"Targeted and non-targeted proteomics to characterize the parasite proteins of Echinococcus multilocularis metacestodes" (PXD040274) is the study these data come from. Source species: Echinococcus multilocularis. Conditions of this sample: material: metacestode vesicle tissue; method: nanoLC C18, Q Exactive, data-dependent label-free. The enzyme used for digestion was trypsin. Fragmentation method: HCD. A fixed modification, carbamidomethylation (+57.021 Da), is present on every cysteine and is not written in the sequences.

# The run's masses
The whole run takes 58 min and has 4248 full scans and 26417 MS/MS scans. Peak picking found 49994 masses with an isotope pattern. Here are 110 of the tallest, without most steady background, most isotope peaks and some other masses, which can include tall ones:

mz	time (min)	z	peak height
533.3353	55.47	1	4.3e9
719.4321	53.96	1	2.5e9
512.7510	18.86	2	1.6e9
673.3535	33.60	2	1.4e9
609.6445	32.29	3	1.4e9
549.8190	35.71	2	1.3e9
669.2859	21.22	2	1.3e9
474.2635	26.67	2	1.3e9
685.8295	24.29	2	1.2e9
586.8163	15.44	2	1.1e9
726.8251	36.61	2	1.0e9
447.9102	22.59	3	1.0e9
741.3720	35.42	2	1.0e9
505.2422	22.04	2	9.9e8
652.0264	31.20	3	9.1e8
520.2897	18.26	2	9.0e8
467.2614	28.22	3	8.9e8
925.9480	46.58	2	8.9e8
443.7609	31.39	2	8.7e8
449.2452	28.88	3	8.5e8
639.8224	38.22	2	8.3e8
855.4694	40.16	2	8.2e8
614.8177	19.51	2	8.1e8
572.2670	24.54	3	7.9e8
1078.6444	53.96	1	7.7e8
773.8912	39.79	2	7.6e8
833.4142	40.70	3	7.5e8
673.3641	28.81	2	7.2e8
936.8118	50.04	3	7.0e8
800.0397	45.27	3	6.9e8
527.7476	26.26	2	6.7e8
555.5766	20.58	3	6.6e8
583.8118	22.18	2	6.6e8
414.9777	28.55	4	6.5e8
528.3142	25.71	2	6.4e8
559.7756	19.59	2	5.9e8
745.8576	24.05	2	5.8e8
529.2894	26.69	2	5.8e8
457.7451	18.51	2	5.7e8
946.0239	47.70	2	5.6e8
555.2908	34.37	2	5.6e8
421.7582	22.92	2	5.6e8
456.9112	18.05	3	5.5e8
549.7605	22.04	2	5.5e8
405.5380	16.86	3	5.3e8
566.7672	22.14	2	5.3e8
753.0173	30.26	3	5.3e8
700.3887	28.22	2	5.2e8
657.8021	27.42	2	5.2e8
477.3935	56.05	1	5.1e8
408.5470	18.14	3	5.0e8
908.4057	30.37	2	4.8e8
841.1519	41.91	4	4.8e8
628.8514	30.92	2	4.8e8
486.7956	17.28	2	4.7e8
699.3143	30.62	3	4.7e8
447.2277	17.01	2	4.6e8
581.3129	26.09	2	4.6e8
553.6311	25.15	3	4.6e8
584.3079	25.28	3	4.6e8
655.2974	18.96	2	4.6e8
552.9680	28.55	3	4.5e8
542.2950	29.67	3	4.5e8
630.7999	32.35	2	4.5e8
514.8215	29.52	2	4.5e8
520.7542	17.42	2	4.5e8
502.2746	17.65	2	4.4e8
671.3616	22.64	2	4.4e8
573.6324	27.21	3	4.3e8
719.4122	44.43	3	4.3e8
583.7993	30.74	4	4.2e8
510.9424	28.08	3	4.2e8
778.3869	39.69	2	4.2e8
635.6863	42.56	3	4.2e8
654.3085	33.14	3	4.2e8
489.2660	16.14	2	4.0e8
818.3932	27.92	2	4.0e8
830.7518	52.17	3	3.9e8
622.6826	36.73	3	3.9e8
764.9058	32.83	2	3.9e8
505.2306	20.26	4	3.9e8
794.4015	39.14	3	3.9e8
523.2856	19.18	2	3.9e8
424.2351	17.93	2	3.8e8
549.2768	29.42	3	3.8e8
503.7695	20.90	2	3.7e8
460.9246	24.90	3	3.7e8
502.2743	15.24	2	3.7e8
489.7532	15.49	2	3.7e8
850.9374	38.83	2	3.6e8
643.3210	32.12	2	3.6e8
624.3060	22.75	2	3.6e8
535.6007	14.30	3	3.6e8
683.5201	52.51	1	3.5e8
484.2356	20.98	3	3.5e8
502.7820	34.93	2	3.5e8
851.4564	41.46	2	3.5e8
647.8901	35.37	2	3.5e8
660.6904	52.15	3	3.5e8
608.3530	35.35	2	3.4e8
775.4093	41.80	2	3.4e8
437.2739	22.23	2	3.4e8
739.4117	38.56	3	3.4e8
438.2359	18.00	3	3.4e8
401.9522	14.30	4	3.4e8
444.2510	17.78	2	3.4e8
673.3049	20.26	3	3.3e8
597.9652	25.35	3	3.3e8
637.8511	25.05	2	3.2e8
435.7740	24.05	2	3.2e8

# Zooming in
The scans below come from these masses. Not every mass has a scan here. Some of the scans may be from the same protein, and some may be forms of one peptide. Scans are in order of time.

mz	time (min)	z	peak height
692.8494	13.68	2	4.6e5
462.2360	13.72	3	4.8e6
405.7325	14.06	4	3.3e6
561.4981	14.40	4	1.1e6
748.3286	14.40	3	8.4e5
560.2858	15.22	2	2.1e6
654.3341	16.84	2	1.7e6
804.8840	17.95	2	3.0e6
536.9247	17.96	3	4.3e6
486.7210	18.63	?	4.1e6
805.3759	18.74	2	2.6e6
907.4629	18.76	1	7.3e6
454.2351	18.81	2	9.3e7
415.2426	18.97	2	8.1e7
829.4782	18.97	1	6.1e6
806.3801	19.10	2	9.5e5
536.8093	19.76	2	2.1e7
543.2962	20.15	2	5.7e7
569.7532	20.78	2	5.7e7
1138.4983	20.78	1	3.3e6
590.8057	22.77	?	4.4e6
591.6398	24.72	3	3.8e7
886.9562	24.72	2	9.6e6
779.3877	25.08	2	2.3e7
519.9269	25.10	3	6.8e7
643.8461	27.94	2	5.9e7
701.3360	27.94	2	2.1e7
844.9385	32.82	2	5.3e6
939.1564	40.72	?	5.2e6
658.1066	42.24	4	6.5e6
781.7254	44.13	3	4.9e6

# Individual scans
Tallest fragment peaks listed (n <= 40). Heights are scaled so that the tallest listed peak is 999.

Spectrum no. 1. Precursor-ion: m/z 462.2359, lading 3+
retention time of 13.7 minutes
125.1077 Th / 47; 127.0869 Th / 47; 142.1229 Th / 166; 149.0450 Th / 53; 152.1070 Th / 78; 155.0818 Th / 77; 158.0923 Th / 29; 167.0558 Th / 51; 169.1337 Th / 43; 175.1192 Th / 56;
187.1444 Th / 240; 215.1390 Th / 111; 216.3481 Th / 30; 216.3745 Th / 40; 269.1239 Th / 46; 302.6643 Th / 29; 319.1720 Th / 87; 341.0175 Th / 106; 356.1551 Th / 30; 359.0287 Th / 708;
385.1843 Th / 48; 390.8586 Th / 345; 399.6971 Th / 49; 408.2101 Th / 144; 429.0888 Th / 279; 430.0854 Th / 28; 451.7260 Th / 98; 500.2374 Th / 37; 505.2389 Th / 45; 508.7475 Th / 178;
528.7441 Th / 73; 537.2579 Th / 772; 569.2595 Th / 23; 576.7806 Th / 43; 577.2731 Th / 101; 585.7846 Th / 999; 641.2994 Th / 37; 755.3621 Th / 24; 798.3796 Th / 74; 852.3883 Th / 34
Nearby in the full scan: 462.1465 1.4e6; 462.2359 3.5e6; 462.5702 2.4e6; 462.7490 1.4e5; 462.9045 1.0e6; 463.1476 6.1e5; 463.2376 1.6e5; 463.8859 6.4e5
Proposed peptide: LTPGNSPGRGESGR
Est. probability: 99%
Lower-ranked matches: none
From: Expressed conserved protein (EmuJ_000756700, A0A068YCT4)
Annotated peaks:
int(PG-CO): 127.0869
int(PG): 155.0818
y1-NH3: 158.0923
y1: 175.1192
a2: 187.1444
b2: 215.1390
int(PGN): 269.1239
y3: 319.1720
int(PGNS): 356.1551
y12+++: 390.8586
y8-NH3++: 399.6971
y8++: 408.2101
y9++: 451.7260
y10-NH3++: 500.2374
y5: 505.2389
y10++: 508.7475
y11-NH3++: 528.7441
y11++: 537.2579
y12-H2O++: 576.7806
y12++: 585.7846
y8-NH3: 798.3796

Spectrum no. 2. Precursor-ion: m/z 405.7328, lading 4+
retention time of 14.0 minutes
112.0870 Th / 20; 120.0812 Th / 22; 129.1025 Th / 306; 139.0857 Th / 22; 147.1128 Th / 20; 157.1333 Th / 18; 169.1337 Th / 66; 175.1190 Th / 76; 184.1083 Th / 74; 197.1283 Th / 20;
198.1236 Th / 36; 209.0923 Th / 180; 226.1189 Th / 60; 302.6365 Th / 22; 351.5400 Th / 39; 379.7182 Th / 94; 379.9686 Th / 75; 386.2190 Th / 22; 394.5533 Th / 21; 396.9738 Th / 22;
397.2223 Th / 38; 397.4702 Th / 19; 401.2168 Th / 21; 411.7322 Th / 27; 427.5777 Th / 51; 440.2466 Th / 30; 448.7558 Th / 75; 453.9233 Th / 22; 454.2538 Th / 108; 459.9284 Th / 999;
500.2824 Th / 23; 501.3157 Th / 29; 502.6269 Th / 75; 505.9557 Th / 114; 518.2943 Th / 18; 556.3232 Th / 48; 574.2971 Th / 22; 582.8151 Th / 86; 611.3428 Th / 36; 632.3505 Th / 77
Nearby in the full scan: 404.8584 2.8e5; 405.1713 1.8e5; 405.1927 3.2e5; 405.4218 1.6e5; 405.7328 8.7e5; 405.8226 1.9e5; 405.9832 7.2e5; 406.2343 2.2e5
Proposed peptide: NKPVERPSRPQVGR
Est. probability: 99%
Lower-ranked matches: none
From: Hematopoietic lineage cell specific protein (EmuJ_000936900, A0A068YEF2)
Annotated peaks:
immonium R-NH3: 112.0870
int(PV-CO): 169.1337
y1: 175.1190
int(PV): 197.1283
b2-NH3: 226.1189
y9+++: 351.5400
y10+++: 394.5533
y11+++: 427.5777
y8-NH3++: 440.2466
y8++: 448.7558
y12+++: 459.9284
y13+++: 502.6269
y9-NH3++: 518.2943
y5: 556.3232
y10-NH3++: 582.8151
y11-NH3++: 632.3505

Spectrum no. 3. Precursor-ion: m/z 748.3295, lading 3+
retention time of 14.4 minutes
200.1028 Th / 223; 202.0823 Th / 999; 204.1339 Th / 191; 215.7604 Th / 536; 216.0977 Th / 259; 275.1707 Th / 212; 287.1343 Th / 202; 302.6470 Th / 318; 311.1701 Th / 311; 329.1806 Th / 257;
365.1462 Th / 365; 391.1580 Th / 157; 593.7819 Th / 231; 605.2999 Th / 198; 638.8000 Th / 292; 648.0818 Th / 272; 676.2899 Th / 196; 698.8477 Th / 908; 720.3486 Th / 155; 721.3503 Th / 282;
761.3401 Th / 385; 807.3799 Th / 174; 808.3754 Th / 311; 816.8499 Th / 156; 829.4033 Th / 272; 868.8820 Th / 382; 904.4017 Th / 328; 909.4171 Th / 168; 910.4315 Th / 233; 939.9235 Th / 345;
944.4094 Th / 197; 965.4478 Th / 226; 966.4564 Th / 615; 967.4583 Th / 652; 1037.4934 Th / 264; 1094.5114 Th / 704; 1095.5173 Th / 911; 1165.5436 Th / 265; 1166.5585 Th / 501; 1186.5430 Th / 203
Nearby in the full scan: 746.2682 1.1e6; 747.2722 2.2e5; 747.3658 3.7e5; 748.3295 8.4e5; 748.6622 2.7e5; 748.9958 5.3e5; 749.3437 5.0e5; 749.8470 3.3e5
Proposed peptide: SNYAASQGYDGGKDSHSQQSR
Est. probability: 90%
Lower-ranked matches: none
From: E1b 55 kDa associated protein (EmuJ_000460500, A0A068Y516)
Annotated peaks:
b2: 202.0823
int(ASQ): 287.1343
b3: 365.1462
y11++: 593.7819
y5: 605.2999
y14++: 761.3401
y15-NH3++: 816.8499
y16++: 868.8820
y17++: 904.4017
y18++: 939.9235
y8: 944.4094
Further peaks fit a co-eluting peptide: LSQAGAGTSGTASEAGK, 2+, precursor 746.86. Ions: y2 204.1339, y3 275.1707, b3 329.1806, y8 720.3486, y9 807.3799, y11 965.4478

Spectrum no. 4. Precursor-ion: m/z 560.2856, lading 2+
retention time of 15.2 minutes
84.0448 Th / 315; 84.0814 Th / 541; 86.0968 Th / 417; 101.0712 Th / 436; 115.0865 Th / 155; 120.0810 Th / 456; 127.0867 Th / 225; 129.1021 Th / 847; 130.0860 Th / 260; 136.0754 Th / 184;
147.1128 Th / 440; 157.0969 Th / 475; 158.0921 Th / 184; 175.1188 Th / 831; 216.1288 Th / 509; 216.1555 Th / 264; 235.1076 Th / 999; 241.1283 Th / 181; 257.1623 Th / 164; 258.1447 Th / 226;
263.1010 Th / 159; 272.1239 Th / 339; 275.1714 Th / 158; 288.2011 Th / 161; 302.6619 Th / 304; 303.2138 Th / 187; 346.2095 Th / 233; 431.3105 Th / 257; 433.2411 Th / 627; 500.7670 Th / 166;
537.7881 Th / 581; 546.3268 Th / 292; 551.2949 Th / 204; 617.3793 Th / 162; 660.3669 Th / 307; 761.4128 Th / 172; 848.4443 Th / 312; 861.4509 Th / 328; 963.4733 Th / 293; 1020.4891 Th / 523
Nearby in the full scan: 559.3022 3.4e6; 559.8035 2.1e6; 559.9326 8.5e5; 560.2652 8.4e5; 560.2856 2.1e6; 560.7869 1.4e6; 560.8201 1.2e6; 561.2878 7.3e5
Proposed peptide: VGDSTNLSAQK
Est. probability: 99%
Lower-ranked matches: none
From: E1b 55 kDa associated protein (EmuJ_000460500, A0A068Y516)
Annotated peaks:
immonium Q-NH3: 84.0448
immonium K-NH3: 84.0814
immonium L/I: 86.0968
immonium Q: 101.0712
a2: 129.1021
y1-NH3: 130.0860
y1: 147.1128
b2: 157.0969
y2-H2O: 257.1623
y2-NH3: 258.1447
b3: 272.1239
y2: 275.1714
y3: 346.2095
y4: 433.2411
y5: 546.3268
y6: 660.3669
y7: 761.4128
y8: 848.4443
y9: 963.4733
y10: 1020.4891

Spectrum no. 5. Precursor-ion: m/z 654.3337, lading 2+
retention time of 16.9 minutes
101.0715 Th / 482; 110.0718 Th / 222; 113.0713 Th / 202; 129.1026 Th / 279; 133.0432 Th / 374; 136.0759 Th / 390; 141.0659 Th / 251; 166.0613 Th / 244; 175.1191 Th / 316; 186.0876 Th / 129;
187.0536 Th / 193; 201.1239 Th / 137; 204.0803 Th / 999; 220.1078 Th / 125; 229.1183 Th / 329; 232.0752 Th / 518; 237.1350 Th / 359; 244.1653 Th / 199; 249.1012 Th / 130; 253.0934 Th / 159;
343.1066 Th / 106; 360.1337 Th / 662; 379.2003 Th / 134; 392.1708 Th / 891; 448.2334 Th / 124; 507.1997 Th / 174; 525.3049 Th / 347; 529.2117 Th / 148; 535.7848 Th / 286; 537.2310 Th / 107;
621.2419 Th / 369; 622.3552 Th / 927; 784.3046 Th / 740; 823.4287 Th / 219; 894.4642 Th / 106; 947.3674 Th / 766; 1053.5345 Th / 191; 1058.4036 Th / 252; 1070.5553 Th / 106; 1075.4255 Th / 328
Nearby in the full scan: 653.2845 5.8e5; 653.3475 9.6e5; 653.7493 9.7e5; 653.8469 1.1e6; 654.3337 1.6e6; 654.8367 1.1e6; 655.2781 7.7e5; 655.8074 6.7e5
Proposed peptide: LDANASNPPPSPK
Est. probability: 99%
Lower-ranked matches: none
From: ATP dependent Clp Protease ATP binding subunit (EmuJ_001010800, A0A068YCW1)
Annotated peaks:
y1-H2O: 129.1026
a2: 201.1239
b2: 229.1183
y2: 244.1653
y5: 525.3049
y6: 622.3552
y8: 823.4287
y9: 894.4642
Further peaks fit a co-eluting peptide: CAQYYNDGCR, 2+, precursor 653.75. Ions: y1 175.1191, b2 232.0752, b3 360.1337, y3 392.1708, y4 507.1997, y5 621.2419, y6 784.3046, y7 947.3674, y8 1075.4255

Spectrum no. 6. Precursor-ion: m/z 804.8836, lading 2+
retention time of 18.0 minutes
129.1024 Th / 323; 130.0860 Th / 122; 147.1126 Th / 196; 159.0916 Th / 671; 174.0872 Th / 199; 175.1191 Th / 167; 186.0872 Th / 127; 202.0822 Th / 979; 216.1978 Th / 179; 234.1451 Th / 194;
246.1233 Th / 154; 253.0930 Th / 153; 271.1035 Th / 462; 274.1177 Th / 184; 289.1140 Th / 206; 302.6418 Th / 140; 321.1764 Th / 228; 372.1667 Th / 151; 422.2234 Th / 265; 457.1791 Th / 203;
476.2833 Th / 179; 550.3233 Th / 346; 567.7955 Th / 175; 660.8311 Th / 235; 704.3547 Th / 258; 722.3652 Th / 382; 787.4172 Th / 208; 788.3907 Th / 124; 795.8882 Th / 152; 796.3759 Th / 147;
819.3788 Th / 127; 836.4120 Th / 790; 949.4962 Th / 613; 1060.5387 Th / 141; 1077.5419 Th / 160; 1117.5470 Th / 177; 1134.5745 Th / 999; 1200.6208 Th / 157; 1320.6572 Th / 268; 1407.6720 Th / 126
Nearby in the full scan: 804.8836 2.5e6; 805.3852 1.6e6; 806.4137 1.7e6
Proposed peptide: NSSWGQINGDKTSSK
Est. probability: 99%
Lower-ranked matches: none
From: Expressed conserved protein (EmuJ_000756700, A0A068YCT4)
Annotated peaks:
y1-H2O: 129.1024
y1-NH3: 130.0860
y1: 147.1126
immonium W: 159.0916
a2: 174.0872
int(GQ): 186.0872
b2: 202.0822
y2: 234.1451
int(SW-CO): 246.1233
b3-H2O: 271.1035
int(SW): 274.1177
b3: 289.1140
y3: 321.1764
int(WGQ): 372.1667
y4: 422.2234
b4-H2O: 457.1791
y5: 550.3233
y11++: 567.7955
y12++: 660.8311
y13++: 704.3547
y7: 722.3652
prec-H2O++: 795.8882
prec-NH3++: 796.3759
y8-NH3: 819.3788
y8: 836.4120
y9: 949.4962
y10-NH3: 1060.5387
y10: 1077.5419
y11-NH3: 1117.5470
y11: 1134.5745
y12: 1320.6572
y13: 1407.6720

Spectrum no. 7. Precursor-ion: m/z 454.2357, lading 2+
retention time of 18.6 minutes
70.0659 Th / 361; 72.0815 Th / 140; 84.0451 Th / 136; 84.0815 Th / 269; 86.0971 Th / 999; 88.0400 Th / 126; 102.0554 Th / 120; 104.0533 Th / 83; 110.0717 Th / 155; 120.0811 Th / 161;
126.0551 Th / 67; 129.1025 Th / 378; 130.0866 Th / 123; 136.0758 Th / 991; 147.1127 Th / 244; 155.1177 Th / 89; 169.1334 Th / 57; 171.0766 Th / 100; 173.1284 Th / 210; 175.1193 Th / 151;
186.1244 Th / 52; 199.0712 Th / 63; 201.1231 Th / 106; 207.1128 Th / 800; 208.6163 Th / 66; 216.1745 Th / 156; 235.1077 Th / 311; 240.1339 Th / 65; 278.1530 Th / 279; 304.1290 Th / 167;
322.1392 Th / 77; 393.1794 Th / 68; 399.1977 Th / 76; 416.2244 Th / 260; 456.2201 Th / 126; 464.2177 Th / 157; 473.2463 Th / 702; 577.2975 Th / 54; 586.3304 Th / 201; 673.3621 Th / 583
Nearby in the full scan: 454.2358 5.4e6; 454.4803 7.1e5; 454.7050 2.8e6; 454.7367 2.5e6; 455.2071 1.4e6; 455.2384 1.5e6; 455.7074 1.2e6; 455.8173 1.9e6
Proposed peptide: AYSIGPGSR
Est. probability: 99%
Lower-ranked matches: none
From: Expressed conserved protein (EmuJ_000756700, A0A068YCT4)
Annotated peaks:
immonium P: 70.0659
immonium L/I: 86.0971
immonium Y: 136.0758
int(SI-CO): 173.1284
y1: 175.1193
int(SI): 201.1231
a2: 207.1128
y4++: 208.6163
b2: 235.1077
b3-H2O: 304.1290
b3: 322.1392
y4-NH3: 399.1977
y4: 416.2244
y5-NH3: 456.2201
y5: 473.2463
y6: 586.3304
y7: 673.3621

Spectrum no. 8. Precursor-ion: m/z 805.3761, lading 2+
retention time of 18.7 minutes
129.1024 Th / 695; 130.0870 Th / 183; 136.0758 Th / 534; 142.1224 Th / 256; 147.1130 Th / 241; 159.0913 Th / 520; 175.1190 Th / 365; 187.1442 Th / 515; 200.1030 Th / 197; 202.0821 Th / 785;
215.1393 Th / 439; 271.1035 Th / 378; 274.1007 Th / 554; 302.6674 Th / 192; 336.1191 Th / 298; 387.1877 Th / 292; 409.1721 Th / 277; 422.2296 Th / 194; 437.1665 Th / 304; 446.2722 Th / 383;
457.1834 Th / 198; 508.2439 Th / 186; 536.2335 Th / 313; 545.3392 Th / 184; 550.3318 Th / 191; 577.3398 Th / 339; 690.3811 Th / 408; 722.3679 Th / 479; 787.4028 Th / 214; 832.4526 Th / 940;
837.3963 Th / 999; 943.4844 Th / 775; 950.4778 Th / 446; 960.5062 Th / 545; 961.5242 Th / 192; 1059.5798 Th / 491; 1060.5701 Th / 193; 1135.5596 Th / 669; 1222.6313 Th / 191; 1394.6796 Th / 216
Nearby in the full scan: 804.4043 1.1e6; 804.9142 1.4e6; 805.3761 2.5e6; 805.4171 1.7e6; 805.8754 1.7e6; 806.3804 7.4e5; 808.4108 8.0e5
Against scan 6, the neutral mass is about 0.98 Da heavier. The peaks in common include that scan's b2, y1, y4 and y7. Moved by the same mass: that scan's y8 to 837.3963, y9 to 950.4778, y11 to 1135.5596.
Proposed peptide: NSSWGQIN[Deamidated]GDKTSSK
Est. probability: 99%
Lower-ranked matches: none
From: Expressed conserved protein (EmuJ_000756700, A0A068YCT4)
Annotated peaks:
y1-H2O: 129.1024
y1-NH3: 130.0870
y1: 147.1130
immonium W: 159.0913
b2: 202.0821
b3-H2O: 271.1035
y4: 422.2296
b4-H2O: 457.1834
y7: 722.3679
y8: 837.3963
y9: 950.4778
y11: 1135.5596

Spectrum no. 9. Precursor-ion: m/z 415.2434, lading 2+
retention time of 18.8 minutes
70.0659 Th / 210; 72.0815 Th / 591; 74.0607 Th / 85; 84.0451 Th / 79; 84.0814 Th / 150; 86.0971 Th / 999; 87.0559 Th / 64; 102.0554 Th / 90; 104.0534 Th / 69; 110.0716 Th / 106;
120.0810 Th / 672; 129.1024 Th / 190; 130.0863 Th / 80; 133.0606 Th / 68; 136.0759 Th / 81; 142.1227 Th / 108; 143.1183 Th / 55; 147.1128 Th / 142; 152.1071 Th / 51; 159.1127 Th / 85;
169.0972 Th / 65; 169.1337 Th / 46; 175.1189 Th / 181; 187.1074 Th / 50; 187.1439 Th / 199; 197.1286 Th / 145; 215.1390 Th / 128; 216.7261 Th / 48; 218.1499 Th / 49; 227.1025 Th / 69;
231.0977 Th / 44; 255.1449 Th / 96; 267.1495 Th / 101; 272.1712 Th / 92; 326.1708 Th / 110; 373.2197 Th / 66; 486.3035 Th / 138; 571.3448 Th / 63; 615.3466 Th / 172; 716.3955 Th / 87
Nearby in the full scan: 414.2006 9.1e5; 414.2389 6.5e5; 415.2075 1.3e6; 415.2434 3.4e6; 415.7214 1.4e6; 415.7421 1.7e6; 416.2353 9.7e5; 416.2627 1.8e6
Proposed peptide: LTELTPR
Est. probability: 99%
Lower-ranked matches: none
From: Expressed conserved protein (EmuJ_000756700, A0A068YCT4)
Annotated peaks:
immonium P: 70.0659
immonium T: 74.0607
immonium E-H2O: 84.0451
immonium L/I: 86.0971
immonium E: 102.0554
y1: 175.1189
a2: 187.1439
b2-H2O: 197.1286
b2: 215.1390
int(TE): 231.0977
y2-NH3: 255.1449
y2: 272.1712
b3-H2O: 326.1708
y3: 373.2197
y4: 486.3035
y5: 615.3466
y6: 716.3955

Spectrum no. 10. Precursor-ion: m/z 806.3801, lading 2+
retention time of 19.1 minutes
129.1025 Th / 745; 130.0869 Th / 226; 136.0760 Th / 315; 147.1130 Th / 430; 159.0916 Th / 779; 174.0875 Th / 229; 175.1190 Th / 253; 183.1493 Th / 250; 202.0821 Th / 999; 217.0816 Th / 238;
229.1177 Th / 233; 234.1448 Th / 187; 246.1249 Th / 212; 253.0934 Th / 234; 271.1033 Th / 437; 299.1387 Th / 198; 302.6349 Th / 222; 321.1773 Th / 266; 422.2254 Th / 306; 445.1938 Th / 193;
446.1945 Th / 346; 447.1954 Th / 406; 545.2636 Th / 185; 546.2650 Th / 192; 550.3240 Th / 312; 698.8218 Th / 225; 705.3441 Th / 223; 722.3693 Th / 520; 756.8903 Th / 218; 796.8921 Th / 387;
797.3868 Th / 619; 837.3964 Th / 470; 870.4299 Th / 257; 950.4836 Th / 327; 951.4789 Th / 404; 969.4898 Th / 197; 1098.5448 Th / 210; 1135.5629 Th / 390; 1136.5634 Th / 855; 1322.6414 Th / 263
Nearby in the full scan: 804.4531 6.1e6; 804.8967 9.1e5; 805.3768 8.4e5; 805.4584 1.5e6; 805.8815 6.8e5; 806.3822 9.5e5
Proposed peptide: NSSWGQIN[Deamidated]GDKTSSK as its M+2 isotope
Est. probability: 90%
Lower-ranked matches: none
From: Expressed conserved protein (EmuJ_000756700, A0A068YCT4)
Annotated peaks:
y1-H2O: 129.1025
y1-NH3: 130.0869
y1: 147.1130
immonium W: 159.0916
a2: 174.0875
b2: 202.0821
int(IN[Deamidated]): 229.1177
y2: 234.1448
b3-H2O: 271.1033
y3: 321.1773
y4: 422.2254
y5: 550.3240
y7-NH3: 705.3441
y7: 722.3693
y8: 837.3964
y9: 950.4836
y9 iso1: 951.4789
y11: 1135.5629
y11 iso1: 1136.5634

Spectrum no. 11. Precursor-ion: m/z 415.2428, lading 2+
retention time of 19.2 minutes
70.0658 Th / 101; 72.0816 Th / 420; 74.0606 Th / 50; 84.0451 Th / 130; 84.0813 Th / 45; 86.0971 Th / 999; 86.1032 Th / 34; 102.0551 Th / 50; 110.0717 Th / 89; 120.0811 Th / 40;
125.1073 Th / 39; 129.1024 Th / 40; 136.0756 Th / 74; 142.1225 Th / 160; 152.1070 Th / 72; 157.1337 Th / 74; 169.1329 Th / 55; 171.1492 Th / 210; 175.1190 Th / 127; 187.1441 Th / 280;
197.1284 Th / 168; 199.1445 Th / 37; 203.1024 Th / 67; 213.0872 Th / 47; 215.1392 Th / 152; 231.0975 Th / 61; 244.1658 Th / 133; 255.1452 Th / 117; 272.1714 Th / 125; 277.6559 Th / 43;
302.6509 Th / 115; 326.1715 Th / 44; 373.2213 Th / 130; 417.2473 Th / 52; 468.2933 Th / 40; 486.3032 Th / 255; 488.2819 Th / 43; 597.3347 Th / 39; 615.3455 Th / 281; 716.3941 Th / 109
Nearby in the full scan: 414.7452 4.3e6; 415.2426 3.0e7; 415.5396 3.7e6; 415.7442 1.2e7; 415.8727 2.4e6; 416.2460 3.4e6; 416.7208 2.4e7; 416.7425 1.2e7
The same precursor as scan 9 and at about the same time. Recurring here: scan 9's b2, y1, y2, y3, y4, y5 and y6.
Proposed peptide: LTELTPR
Est. probability: 99%
Lower-ranked matches: none
From: Expressed conserved protein (EmuJ_000756700, A0A068YCT4)
Annotated peaks:
immonium P: 70.0658
immonium T: 74.0606
immonium E-H2O: 84.0451
immonium L/I: 86.0971
immonium E: 102.0551
y1: 175.1190
a2: 187.1441
b2-H2O: 197.1284
int(TE-CO): 203.1024
int(TE-H2O): 213.0872
b2: 215.1392
int(TE): 231.0975
y2-NH3: 255.1452
y2: 272.1714
b3-H2O: 326.1715
y3: 373.2213
y4-H2O: 468.2933
y4: 486.3032
y5-H2O: 597.3347
y5: 615.3455
y6: 716.3941

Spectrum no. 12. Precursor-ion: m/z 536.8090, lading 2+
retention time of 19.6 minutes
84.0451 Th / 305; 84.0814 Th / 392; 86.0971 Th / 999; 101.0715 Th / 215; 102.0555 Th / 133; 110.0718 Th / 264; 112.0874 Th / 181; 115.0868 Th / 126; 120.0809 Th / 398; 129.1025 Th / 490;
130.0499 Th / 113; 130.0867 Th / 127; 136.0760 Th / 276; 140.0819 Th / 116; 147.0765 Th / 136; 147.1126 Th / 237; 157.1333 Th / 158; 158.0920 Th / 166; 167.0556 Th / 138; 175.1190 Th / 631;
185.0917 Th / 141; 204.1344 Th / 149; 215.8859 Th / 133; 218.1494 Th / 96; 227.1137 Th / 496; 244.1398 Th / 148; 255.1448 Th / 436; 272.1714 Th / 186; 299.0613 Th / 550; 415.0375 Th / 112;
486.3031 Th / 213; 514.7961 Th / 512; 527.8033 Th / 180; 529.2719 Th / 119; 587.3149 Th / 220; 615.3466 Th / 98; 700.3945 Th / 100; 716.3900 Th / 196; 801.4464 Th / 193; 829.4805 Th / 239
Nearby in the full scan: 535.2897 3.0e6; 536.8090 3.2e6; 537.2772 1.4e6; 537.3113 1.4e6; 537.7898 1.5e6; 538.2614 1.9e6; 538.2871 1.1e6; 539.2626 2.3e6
Compared with scan 9, the neutral mass is about 243.13 Da heavier. Recurring here: scan 9's y1, y2, y4, y5 and y6.
Proposed peptide: SRLTELTPR
Est. probability: 99%
Lower-ranked matches: none
From: Expressed conserved protein (EmuJ_000756700, A0A068YCT4)
Annotated peaks:
immonium E-H2O: 84.0451
immonium L/I: 86.0971
immonium E: 102.0555
immonium R-NH3: 112.0874
y1-NH3: 158.0920
y1: 175.1190
b2-NH3: 227.1137
b2: 244.1398
y2-NH3: 255.1448
y2: 272.1714
y4: 486.3031
prec-H2O++: 527.8033
b5: 587.3149
y5: 615.3466
b6: 700.3945
y6: 716.3900
b7: 801.4464
y7: 829.4805

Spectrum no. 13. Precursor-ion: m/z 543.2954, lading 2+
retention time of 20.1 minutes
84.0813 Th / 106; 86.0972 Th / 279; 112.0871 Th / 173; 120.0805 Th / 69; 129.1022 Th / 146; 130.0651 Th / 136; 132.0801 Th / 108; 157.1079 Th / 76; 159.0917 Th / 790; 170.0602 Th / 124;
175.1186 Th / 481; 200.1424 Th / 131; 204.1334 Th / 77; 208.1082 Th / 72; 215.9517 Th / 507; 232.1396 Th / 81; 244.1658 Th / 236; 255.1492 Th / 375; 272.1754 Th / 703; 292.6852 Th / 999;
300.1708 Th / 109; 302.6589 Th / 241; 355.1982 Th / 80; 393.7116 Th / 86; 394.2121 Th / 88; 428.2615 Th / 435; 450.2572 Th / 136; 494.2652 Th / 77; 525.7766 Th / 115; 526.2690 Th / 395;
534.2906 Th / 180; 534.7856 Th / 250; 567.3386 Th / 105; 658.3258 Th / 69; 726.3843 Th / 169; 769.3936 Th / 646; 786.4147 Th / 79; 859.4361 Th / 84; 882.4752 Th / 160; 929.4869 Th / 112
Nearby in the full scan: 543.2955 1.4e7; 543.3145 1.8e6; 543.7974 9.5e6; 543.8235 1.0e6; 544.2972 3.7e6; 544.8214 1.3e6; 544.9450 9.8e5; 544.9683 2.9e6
Proposed peptide: WLSDRPVGR
Est. probability: 99%
Lower-ranked matches: none
From: Expressed conserved protein (EmuJ_000756700, A0A068YCT4)
Annotated peaks:
immonium L/I: 86.0972
immonium R-NH3: 112.0871
y1-H2O: 157.1079
immonium W: 159.0917
y1: 175.1186
y2: 232.1396
a2: 272.1754
y5++: 292.6852
b2: 300.1708
y7++: 393.7116
y7++ iso1: 394.2121
y4: 428.2615
y8++: 450.2572
prec-H2O++: 534.2906
prec-NH3++: 534.7856
y5-NH3: 567.3386
b5: 658.3258
y7-NH3: 769.3936
y7: 786.4147
y8-NH3: 882.4752

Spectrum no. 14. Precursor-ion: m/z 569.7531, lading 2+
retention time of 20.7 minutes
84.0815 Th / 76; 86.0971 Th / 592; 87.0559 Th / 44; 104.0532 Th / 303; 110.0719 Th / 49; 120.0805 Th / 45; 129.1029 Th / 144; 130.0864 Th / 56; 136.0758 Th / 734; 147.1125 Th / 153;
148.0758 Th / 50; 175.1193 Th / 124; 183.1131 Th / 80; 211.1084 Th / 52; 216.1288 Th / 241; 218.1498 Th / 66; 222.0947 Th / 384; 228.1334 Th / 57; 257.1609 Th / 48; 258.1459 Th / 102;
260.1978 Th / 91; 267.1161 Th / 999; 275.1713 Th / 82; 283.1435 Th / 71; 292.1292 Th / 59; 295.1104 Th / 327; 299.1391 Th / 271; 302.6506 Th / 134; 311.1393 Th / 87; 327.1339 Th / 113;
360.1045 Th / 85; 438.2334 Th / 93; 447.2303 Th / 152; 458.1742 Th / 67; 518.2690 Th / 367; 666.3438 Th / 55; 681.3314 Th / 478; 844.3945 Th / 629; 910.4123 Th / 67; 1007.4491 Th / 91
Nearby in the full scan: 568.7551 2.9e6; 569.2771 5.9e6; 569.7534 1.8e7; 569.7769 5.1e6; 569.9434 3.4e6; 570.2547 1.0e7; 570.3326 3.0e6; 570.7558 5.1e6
Proposed peptide: MYYYASNAR
Est. probability: 99%
Lower-ranked matches: none
From: Expressed conserved protein (EmuJ_000756700, A0A068YCT4)
Annotated peaks:
immonium N: 87.0559
immonium M: 104.0532
immonium Y: 136.0758
y1: 175.1193
a2: 267.1161
b2: 295.1104
int(YY-CO): 299.1391
int(YY): 327.1339
y4: 447.2303
b3: 458.1742
y5: 518.2690
y6: 681.3314
y7: 844.3945
y8: 1007.4491

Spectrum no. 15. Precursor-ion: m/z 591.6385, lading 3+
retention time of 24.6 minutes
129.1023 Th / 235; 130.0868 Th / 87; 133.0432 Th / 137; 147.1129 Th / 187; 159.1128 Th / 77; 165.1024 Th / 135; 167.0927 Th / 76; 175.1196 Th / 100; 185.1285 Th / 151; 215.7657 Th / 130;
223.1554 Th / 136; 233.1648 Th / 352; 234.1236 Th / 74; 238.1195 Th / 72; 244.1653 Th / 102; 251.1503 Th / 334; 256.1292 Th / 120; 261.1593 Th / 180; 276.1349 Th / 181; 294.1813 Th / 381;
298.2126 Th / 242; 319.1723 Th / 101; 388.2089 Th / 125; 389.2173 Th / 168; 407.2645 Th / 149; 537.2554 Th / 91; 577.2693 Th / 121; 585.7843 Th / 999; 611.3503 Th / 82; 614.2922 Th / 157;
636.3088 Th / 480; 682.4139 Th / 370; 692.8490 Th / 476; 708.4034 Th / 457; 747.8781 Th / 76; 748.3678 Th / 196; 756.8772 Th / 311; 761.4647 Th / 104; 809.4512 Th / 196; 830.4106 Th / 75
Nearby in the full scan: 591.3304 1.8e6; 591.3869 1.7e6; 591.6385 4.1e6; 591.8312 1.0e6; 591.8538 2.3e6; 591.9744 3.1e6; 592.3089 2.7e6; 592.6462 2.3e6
Compared with scan 1, the neutral mass is about 388.21 Da heavier. Shared peaks include scan 1's y1, y3, y11++ and y12++.
Proposed peptide: IFQLTPGNSPGRGESGR
Est. probability: 99%
Lower-ranked matches: none
From: Expressed conserved protein (EmuJ_000756700, A0A068YCT4)
Annotated peaks:
y1: 175.1196
a2: 233.1648
int(TPG-H2O): 238.1195
int(TPG): 256.1292
b2: 261.1593
int(FQ): 276.1349
y3: 319.1723
b3: 389.2173
y11++: 537.2554
y12-NH3++: 577.2693
y12++: 585.7843
y13++: 636.3088
y14++: 692.8490
y15-H2O++: 747.8781
y15-NH3++: 748.3678
y15++: 756.8772
y16++: 830.4106

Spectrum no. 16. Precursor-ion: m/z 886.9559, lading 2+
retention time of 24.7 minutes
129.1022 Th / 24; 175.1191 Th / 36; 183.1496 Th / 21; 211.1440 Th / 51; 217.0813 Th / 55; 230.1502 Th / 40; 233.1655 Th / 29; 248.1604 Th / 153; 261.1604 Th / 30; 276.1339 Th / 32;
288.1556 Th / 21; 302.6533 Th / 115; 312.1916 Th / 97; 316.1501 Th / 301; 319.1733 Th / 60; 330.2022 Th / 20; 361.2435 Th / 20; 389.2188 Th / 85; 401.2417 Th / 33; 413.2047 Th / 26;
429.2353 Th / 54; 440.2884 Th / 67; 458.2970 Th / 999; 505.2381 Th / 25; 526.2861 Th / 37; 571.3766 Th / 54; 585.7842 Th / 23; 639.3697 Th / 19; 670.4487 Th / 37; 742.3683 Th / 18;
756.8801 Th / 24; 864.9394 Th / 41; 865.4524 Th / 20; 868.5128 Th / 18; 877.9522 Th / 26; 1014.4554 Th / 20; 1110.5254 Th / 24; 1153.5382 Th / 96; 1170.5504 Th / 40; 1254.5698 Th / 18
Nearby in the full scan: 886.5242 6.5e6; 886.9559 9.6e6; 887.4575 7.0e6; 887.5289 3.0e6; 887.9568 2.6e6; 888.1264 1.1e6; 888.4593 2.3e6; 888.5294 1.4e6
Same neutral mass as scan 15, in a different charge state and at about the same time. Recurring here: that scan's b2, b3, y1, y3, y12++ and y15++.
Proposed peptide: IFQLTPGNSPGRGESGR
Est. probability: 90%
Lower-ranked matches: none
From: Expressed conserved protein (EmuJ_000756700, A0A068YCT4)
Annotated peaks:
y1: 175.1191
a2: 233.1655
b2: 261.1604
y3: 319.1733
b3: 389.2188
y5: 505.2381
y12++: 585.7842
y15++: 756.8801
prec-H2O++: 877.9522
y12-NH3: 1153.5382

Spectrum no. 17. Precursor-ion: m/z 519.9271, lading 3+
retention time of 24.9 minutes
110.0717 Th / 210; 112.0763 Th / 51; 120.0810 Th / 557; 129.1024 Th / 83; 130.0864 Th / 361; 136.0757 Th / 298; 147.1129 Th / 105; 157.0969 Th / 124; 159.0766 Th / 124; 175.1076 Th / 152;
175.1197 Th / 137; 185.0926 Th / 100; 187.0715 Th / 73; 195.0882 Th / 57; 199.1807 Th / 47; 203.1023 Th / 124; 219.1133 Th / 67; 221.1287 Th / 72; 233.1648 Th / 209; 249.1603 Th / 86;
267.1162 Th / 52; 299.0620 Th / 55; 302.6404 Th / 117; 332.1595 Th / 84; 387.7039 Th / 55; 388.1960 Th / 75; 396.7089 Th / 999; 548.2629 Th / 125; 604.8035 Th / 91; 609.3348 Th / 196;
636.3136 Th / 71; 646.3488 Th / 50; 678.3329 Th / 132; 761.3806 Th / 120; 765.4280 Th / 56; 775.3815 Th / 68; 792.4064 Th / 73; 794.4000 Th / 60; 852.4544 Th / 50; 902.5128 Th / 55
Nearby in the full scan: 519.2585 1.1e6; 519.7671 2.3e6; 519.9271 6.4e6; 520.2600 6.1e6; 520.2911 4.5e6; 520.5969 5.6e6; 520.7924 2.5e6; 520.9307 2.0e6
Proposed peptide: TTFISTDPSNYRR
Est. probability: 90%
Lower-ranked matches: none
From: Expressed conserved protein (EmuJ_000756700, A0A068YCT4)
Annotated peaks:
immonium F: 120.0810
immonium Y: 136.0757
a2: 175.1076
y1: 175.1197
b2-H2O: 185.0926
b2: 203.1023
b3-H2O: 332.1595
y6-H2O++: 387.7039
y6-NH3++: 388.1960
y6++: 396.7089
y9++: 548.2629
y10++: 604.8035
y11++: 678.3329
y6-NH3: 775.3815
y6: 792.4064

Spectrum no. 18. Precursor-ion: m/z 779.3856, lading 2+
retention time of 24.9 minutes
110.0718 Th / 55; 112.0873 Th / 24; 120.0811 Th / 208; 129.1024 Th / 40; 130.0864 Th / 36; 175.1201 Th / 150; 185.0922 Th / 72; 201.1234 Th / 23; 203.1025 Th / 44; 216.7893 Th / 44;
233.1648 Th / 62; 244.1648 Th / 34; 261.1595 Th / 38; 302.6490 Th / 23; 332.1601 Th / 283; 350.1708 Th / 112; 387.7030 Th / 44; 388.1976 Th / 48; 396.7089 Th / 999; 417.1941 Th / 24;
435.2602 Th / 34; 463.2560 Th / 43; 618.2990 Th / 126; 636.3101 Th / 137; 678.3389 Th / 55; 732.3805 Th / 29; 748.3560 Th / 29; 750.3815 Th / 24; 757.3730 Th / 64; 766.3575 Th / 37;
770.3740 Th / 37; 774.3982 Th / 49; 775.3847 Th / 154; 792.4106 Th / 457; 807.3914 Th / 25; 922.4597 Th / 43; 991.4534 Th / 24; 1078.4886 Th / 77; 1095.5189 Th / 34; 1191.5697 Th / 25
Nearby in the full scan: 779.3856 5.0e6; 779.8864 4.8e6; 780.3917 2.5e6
The same neutral mass as scan 17, at another charge and at about the same time. Shared peaks include scan 17's b2, y1, y6, y6++ and y11++.
Proposed peptide: TTFISTDPSNYRR
Est. probability: 90%
Lower-ranked matches: none
From: Expressed conserved protein (EmuJ_000756700, A0A068YCT4)
Annotated peaks:
immonium R-NH3: 112.0873
immonium F: 120.0811
y1: 175.1201
b2-H2O: 185.0922
int(IS): 201.1234
b2: 203.1025
int(FI-CO): 233.1648
int(FI): 261.1595
b3-H2O: 332.1601
b3: 350.1708
y6-H2O++: 387.7030
y6-NH3++: 388.1976
y6++: 396.7089
a4: 435.2602
b4: 463.2560
int(PSNYR): 618.2990
y11++: 678.3389
b7-H2O: 748.3560
b7: 766.3575
prec-H2O++: 770.3740
y6-H2O: 774.3982
y6-NH3: 775.3847
y6: 792.4106
y8-NH3: 991.4534
y9-NH3: 1078.4886
y9: 1095.5189
y10-NH3: 1191.5697

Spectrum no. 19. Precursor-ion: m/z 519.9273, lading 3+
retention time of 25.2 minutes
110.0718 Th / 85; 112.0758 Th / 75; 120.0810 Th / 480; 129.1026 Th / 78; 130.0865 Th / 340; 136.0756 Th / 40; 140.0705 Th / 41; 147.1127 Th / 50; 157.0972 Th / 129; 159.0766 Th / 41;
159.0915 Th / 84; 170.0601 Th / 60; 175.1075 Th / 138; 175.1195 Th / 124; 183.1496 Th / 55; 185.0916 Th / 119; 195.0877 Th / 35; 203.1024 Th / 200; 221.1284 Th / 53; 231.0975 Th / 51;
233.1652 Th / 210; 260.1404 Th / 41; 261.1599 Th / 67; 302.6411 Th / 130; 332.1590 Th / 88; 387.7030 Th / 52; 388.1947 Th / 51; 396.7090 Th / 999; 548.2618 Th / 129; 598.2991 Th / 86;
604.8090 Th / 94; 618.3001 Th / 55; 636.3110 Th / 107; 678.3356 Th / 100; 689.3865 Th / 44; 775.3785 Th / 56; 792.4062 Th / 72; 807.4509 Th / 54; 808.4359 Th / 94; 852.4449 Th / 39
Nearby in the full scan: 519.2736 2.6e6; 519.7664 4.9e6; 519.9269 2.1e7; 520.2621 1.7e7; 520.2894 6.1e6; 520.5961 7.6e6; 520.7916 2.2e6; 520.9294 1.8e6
Same precursor as scan 17 and at about the same time. Shared peaks include that scan's b2, y1, y6, y6++, y9++, y10++ and y11++.
Proposed peptide: TTFISTDPSNYRR
Est. probability: 90%
Lower-ranked matches: none
From: Expressed conserved protein (EmuJ_000756700, A0A068YCT4)
Annotated peaks:
immonium F: 120.0810
immonium Y: 136.0756
a2: 175.1075
y1: 175.1195
b2-H2O: 185.0916
b2: 203.1024
int(FI-CO): 233.1652
int(FI): 261.1599
b3-H2O: 332.1590
y6-H2O++: 387.7030
y6-NH3++: 388.1947
y6++: 396.7090
y9++: 548.2618
y10++: 604.8090
int(PSNYR): 618.3001
y11++: 678.3356
y6-NH3: 775.3785
y6: 792.4062

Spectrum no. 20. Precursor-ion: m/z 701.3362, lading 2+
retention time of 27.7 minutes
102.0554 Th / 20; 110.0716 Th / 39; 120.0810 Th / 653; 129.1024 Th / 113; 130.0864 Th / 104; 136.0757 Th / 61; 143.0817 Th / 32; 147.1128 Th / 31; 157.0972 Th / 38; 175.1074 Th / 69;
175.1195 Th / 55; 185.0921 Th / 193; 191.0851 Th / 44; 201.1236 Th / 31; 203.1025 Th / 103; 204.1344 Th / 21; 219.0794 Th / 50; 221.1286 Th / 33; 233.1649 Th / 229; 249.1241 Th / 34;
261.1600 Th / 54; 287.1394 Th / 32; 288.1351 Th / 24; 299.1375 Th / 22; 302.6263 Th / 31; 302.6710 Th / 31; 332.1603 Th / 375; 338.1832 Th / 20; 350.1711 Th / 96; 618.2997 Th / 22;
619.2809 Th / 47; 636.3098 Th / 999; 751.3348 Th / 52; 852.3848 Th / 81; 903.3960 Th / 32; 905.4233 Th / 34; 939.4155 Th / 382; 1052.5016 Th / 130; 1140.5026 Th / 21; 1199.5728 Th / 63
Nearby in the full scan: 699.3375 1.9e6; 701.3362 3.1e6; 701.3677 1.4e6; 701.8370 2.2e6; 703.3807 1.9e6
Relative to scan 18, this peptide measures about 156.10 Da lighter. Recurring here: that scan's b2, b3 and y1. Shifted by that mass: that scan's y6 to 636.3098 (y5 here), y9 to 939.4155 (y8 here).
Proposed peptide: TTFISTDPSNYR
Est. probability: 99%
Lower-ranked matches: none
From: Expressed conserved protein (EmuJ_000756700, A0A068YCT4)
Annotated peaks:
immonium F: 120.0810
immonium Y: 136.0757
a2: 175.1074
y1: 175.1195
b2-H2O: 185.0921
int(IS): 201.1236
b2: 203.1025
int(TF-CO): 221.1286
int(FI-CO): 233.1649
int(TF): 249.1241
int(FI): 261.1600
int(PSN): 299.1375
b3-H2O: 332.1603
y2: 338.1832
b3: 350.1711
y5-H2O: 618.2997
y5-NH3: 619.2809
y5: 636.3098
y6: 751.3348
y7: 852.3848
y8: 939.4155
y9: 1052.5016
y10: 1199.5728

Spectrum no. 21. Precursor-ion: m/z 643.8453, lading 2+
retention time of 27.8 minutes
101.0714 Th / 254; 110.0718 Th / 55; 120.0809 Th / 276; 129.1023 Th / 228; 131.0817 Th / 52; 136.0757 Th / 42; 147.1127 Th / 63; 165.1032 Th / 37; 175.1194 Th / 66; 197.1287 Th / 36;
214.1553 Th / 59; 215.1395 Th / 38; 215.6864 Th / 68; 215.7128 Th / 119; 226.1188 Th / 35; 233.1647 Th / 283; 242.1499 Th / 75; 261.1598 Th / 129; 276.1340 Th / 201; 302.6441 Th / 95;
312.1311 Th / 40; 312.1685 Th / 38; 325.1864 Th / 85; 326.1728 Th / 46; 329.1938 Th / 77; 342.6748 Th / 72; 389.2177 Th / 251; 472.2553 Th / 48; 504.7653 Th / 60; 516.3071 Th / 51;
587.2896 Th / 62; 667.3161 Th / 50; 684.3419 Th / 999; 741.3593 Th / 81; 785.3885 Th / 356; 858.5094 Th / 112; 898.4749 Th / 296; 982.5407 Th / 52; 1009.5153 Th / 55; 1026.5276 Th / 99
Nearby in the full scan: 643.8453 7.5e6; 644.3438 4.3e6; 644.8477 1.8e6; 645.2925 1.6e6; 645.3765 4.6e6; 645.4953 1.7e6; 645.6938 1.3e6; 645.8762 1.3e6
Compared with scan 15, this peptide measures about 486.22 Da lighter. The peaks in common include that scan's b2, b3 and y1. Moved by the same mass, divided by the ion's charge: scan 15's y12++ to 342.6748 (y7++ here).
Proposed peptide: IFQLTPGNSPGR
Est. probability: 99%
Lower-ranked matches: none
From: Expressed conserved protein (EmuJ_000756700, A0A068YCT4)
Annotated peaks:
immonium Q: 101.0714
immonium F: 120.0809
y1: 175.1194
int(LT-H2O): 197.1287
int(QL-CO): 214.1553
int(LT): 215.1395
a2: 233.1647
int(QL): 242.1499
b2: 261.1598
int(FQ): 276.1340
y3-NH3: 312.1685
y3: 329.1938
y7++: 342.6748
b3: 389.2177
y10-H2O++: 504.7653
y6: 587.2896
y7-NH3: 667.3161
y7: 684.3419
y8: 785.3885
y9: 898.4749
y10-NH3: 1009.5153
y10: 1026.5276

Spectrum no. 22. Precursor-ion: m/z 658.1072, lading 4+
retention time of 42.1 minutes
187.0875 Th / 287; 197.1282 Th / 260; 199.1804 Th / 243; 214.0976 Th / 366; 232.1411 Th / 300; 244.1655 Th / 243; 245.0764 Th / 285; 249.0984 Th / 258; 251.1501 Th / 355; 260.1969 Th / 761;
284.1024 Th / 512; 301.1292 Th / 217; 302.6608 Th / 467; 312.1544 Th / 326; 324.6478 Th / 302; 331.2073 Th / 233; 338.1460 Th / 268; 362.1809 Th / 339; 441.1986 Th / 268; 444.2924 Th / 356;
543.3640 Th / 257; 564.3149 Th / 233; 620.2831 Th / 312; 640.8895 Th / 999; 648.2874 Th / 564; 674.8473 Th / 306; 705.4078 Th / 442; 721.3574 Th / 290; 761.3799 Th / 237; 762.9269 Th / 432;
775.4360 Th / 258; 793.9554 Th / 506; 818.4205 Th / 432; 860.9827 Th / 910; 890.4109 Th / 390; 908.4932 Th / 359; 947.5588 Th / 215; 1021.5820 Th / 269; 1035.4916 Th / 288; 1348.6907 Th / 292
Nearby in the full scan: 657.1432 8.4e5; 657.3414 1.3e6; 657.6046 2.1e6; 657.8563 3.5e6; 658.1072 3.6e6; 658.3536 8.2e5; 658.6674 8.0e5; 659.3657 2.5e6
Proposed peptide: not identified

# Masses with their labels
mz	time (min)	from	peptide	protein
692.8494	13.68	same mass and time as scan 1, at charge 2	LTPGNSPGRGESGR	Expressed conserved protein (A0A068YCT4)
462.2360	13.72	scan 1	LTPGNSPGRGESGR	Expressed conserved protein (A0A068YCT4)
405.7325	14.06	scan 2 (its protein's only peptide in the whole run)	NKPVERPSRPQVGR	Hematopoietic lineage cell specific protein (A0A068YEF2) (rests on one peptide)
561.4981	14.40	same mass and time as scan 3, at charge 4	SNYAASQGYDGGKDSHSQQSR	E1b 55 kDa associated protein (A0A068Y516)
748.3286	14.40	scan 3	SNYAASQGYDGGKDSHSQQSR	E1b 55 kDa associated protein (A0A068Y516)
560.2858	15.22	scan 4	VGDSTNLSAQK	E1b 55 kDa associated protein (A0A068Y516)
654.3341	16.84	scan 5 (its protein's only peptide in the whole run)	LDANASNPPPSPK	ATP dependent Clp Protease ATP binding subunit (A0A068YCW1) (rests on one peptide)
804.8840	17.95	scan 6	NSSWGQINGDKTSSK	Expressed conserved protein (A0A068YCT4)
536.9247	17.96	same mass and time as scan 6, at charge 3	NSSWGQINGDKTSSK	Expressed conserved protein (A0A068YCT4)
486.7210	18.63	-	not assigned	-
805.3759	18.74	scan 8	NSSWGQIN[Deamidated]GDKTSSK	Expressed conserved protein (A0A068YCT4)
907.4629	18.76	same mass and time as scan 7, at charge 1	AYSIGPGSR	Expressed conserved protein (A0A068YCT4)
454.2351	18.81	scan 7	AYSIGPGSR	Expressed conserved protein (A0A068YCT4)
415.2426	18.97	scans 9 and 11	LTELTPR	Expressed conserved protein (A0A068YCT4)
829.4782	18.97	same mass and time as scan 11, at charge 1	LTELTPR	Expressed conserved protein (A0A068YCT4)
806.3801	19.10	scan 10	NSSWGQIN[Deamidated]GDKTSSK as its M+2 isotope	Expressed conserved protein (A0A068YCT4)
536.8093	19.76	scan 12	SRLTELTPR	Expressed conserved protein (A0A068YCT4)
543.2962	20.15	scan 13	WLSDRPVGR	Expressed conserved protein (A0A068YCT4)
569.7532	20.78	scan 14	MYYYASNAR	Expressed conserved protein (A0A068YCT4)
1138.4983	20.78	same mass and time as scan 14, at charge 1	MYYYASNAR	Expressed conserved protein (A0A068YCT4)
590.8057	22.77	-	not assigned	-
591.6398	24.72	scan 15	IFQLTPGNSPGRGESGR	Expressed conserved protein (A0A068YCT4)
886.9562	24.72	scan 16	IFQLTPGNSPGRGESGR	Expressed conserved protein (A0A068YCT4)
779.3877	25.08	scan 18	TTFISTDPSNYRR	Expressed conserved protein (A0A068YCT4)
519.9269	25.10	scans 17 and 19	TTFISTDPSNYRR	Expressed conserved protein (A0A068YCT4)
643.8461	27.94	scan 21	IFQLTPGNSPGR	Expressed conserved protein (A0A068YCT4)
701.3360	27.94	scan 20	TTFISTDPSNYR	Expressed conserved protein (A0A068YCT4)
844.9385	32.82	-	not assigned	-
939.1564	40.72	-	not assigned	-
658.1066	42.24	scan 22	not assigned	-
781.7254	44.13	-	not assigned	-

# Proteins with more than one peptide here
- Scans 1, 6, 7, 8, 9, 10, 11, 12, 13, 14, 15, 16, 17, 18, 19, 20 and 21: 11 peptides of Expressed conserved protein (EmuJ_000756700, A0A068YCT4). These scans cover residues 276-288, 293-307, 330-355, 380-388 and 404-421 of its 491 residues.
- Scans 3 and 4: 2 peptides of E1b 55 kDa associated protein (EmuJ_000460500, A0A068Y516). These scans cover residues 1033-1053 and 1194-1204 of its 1477 residues.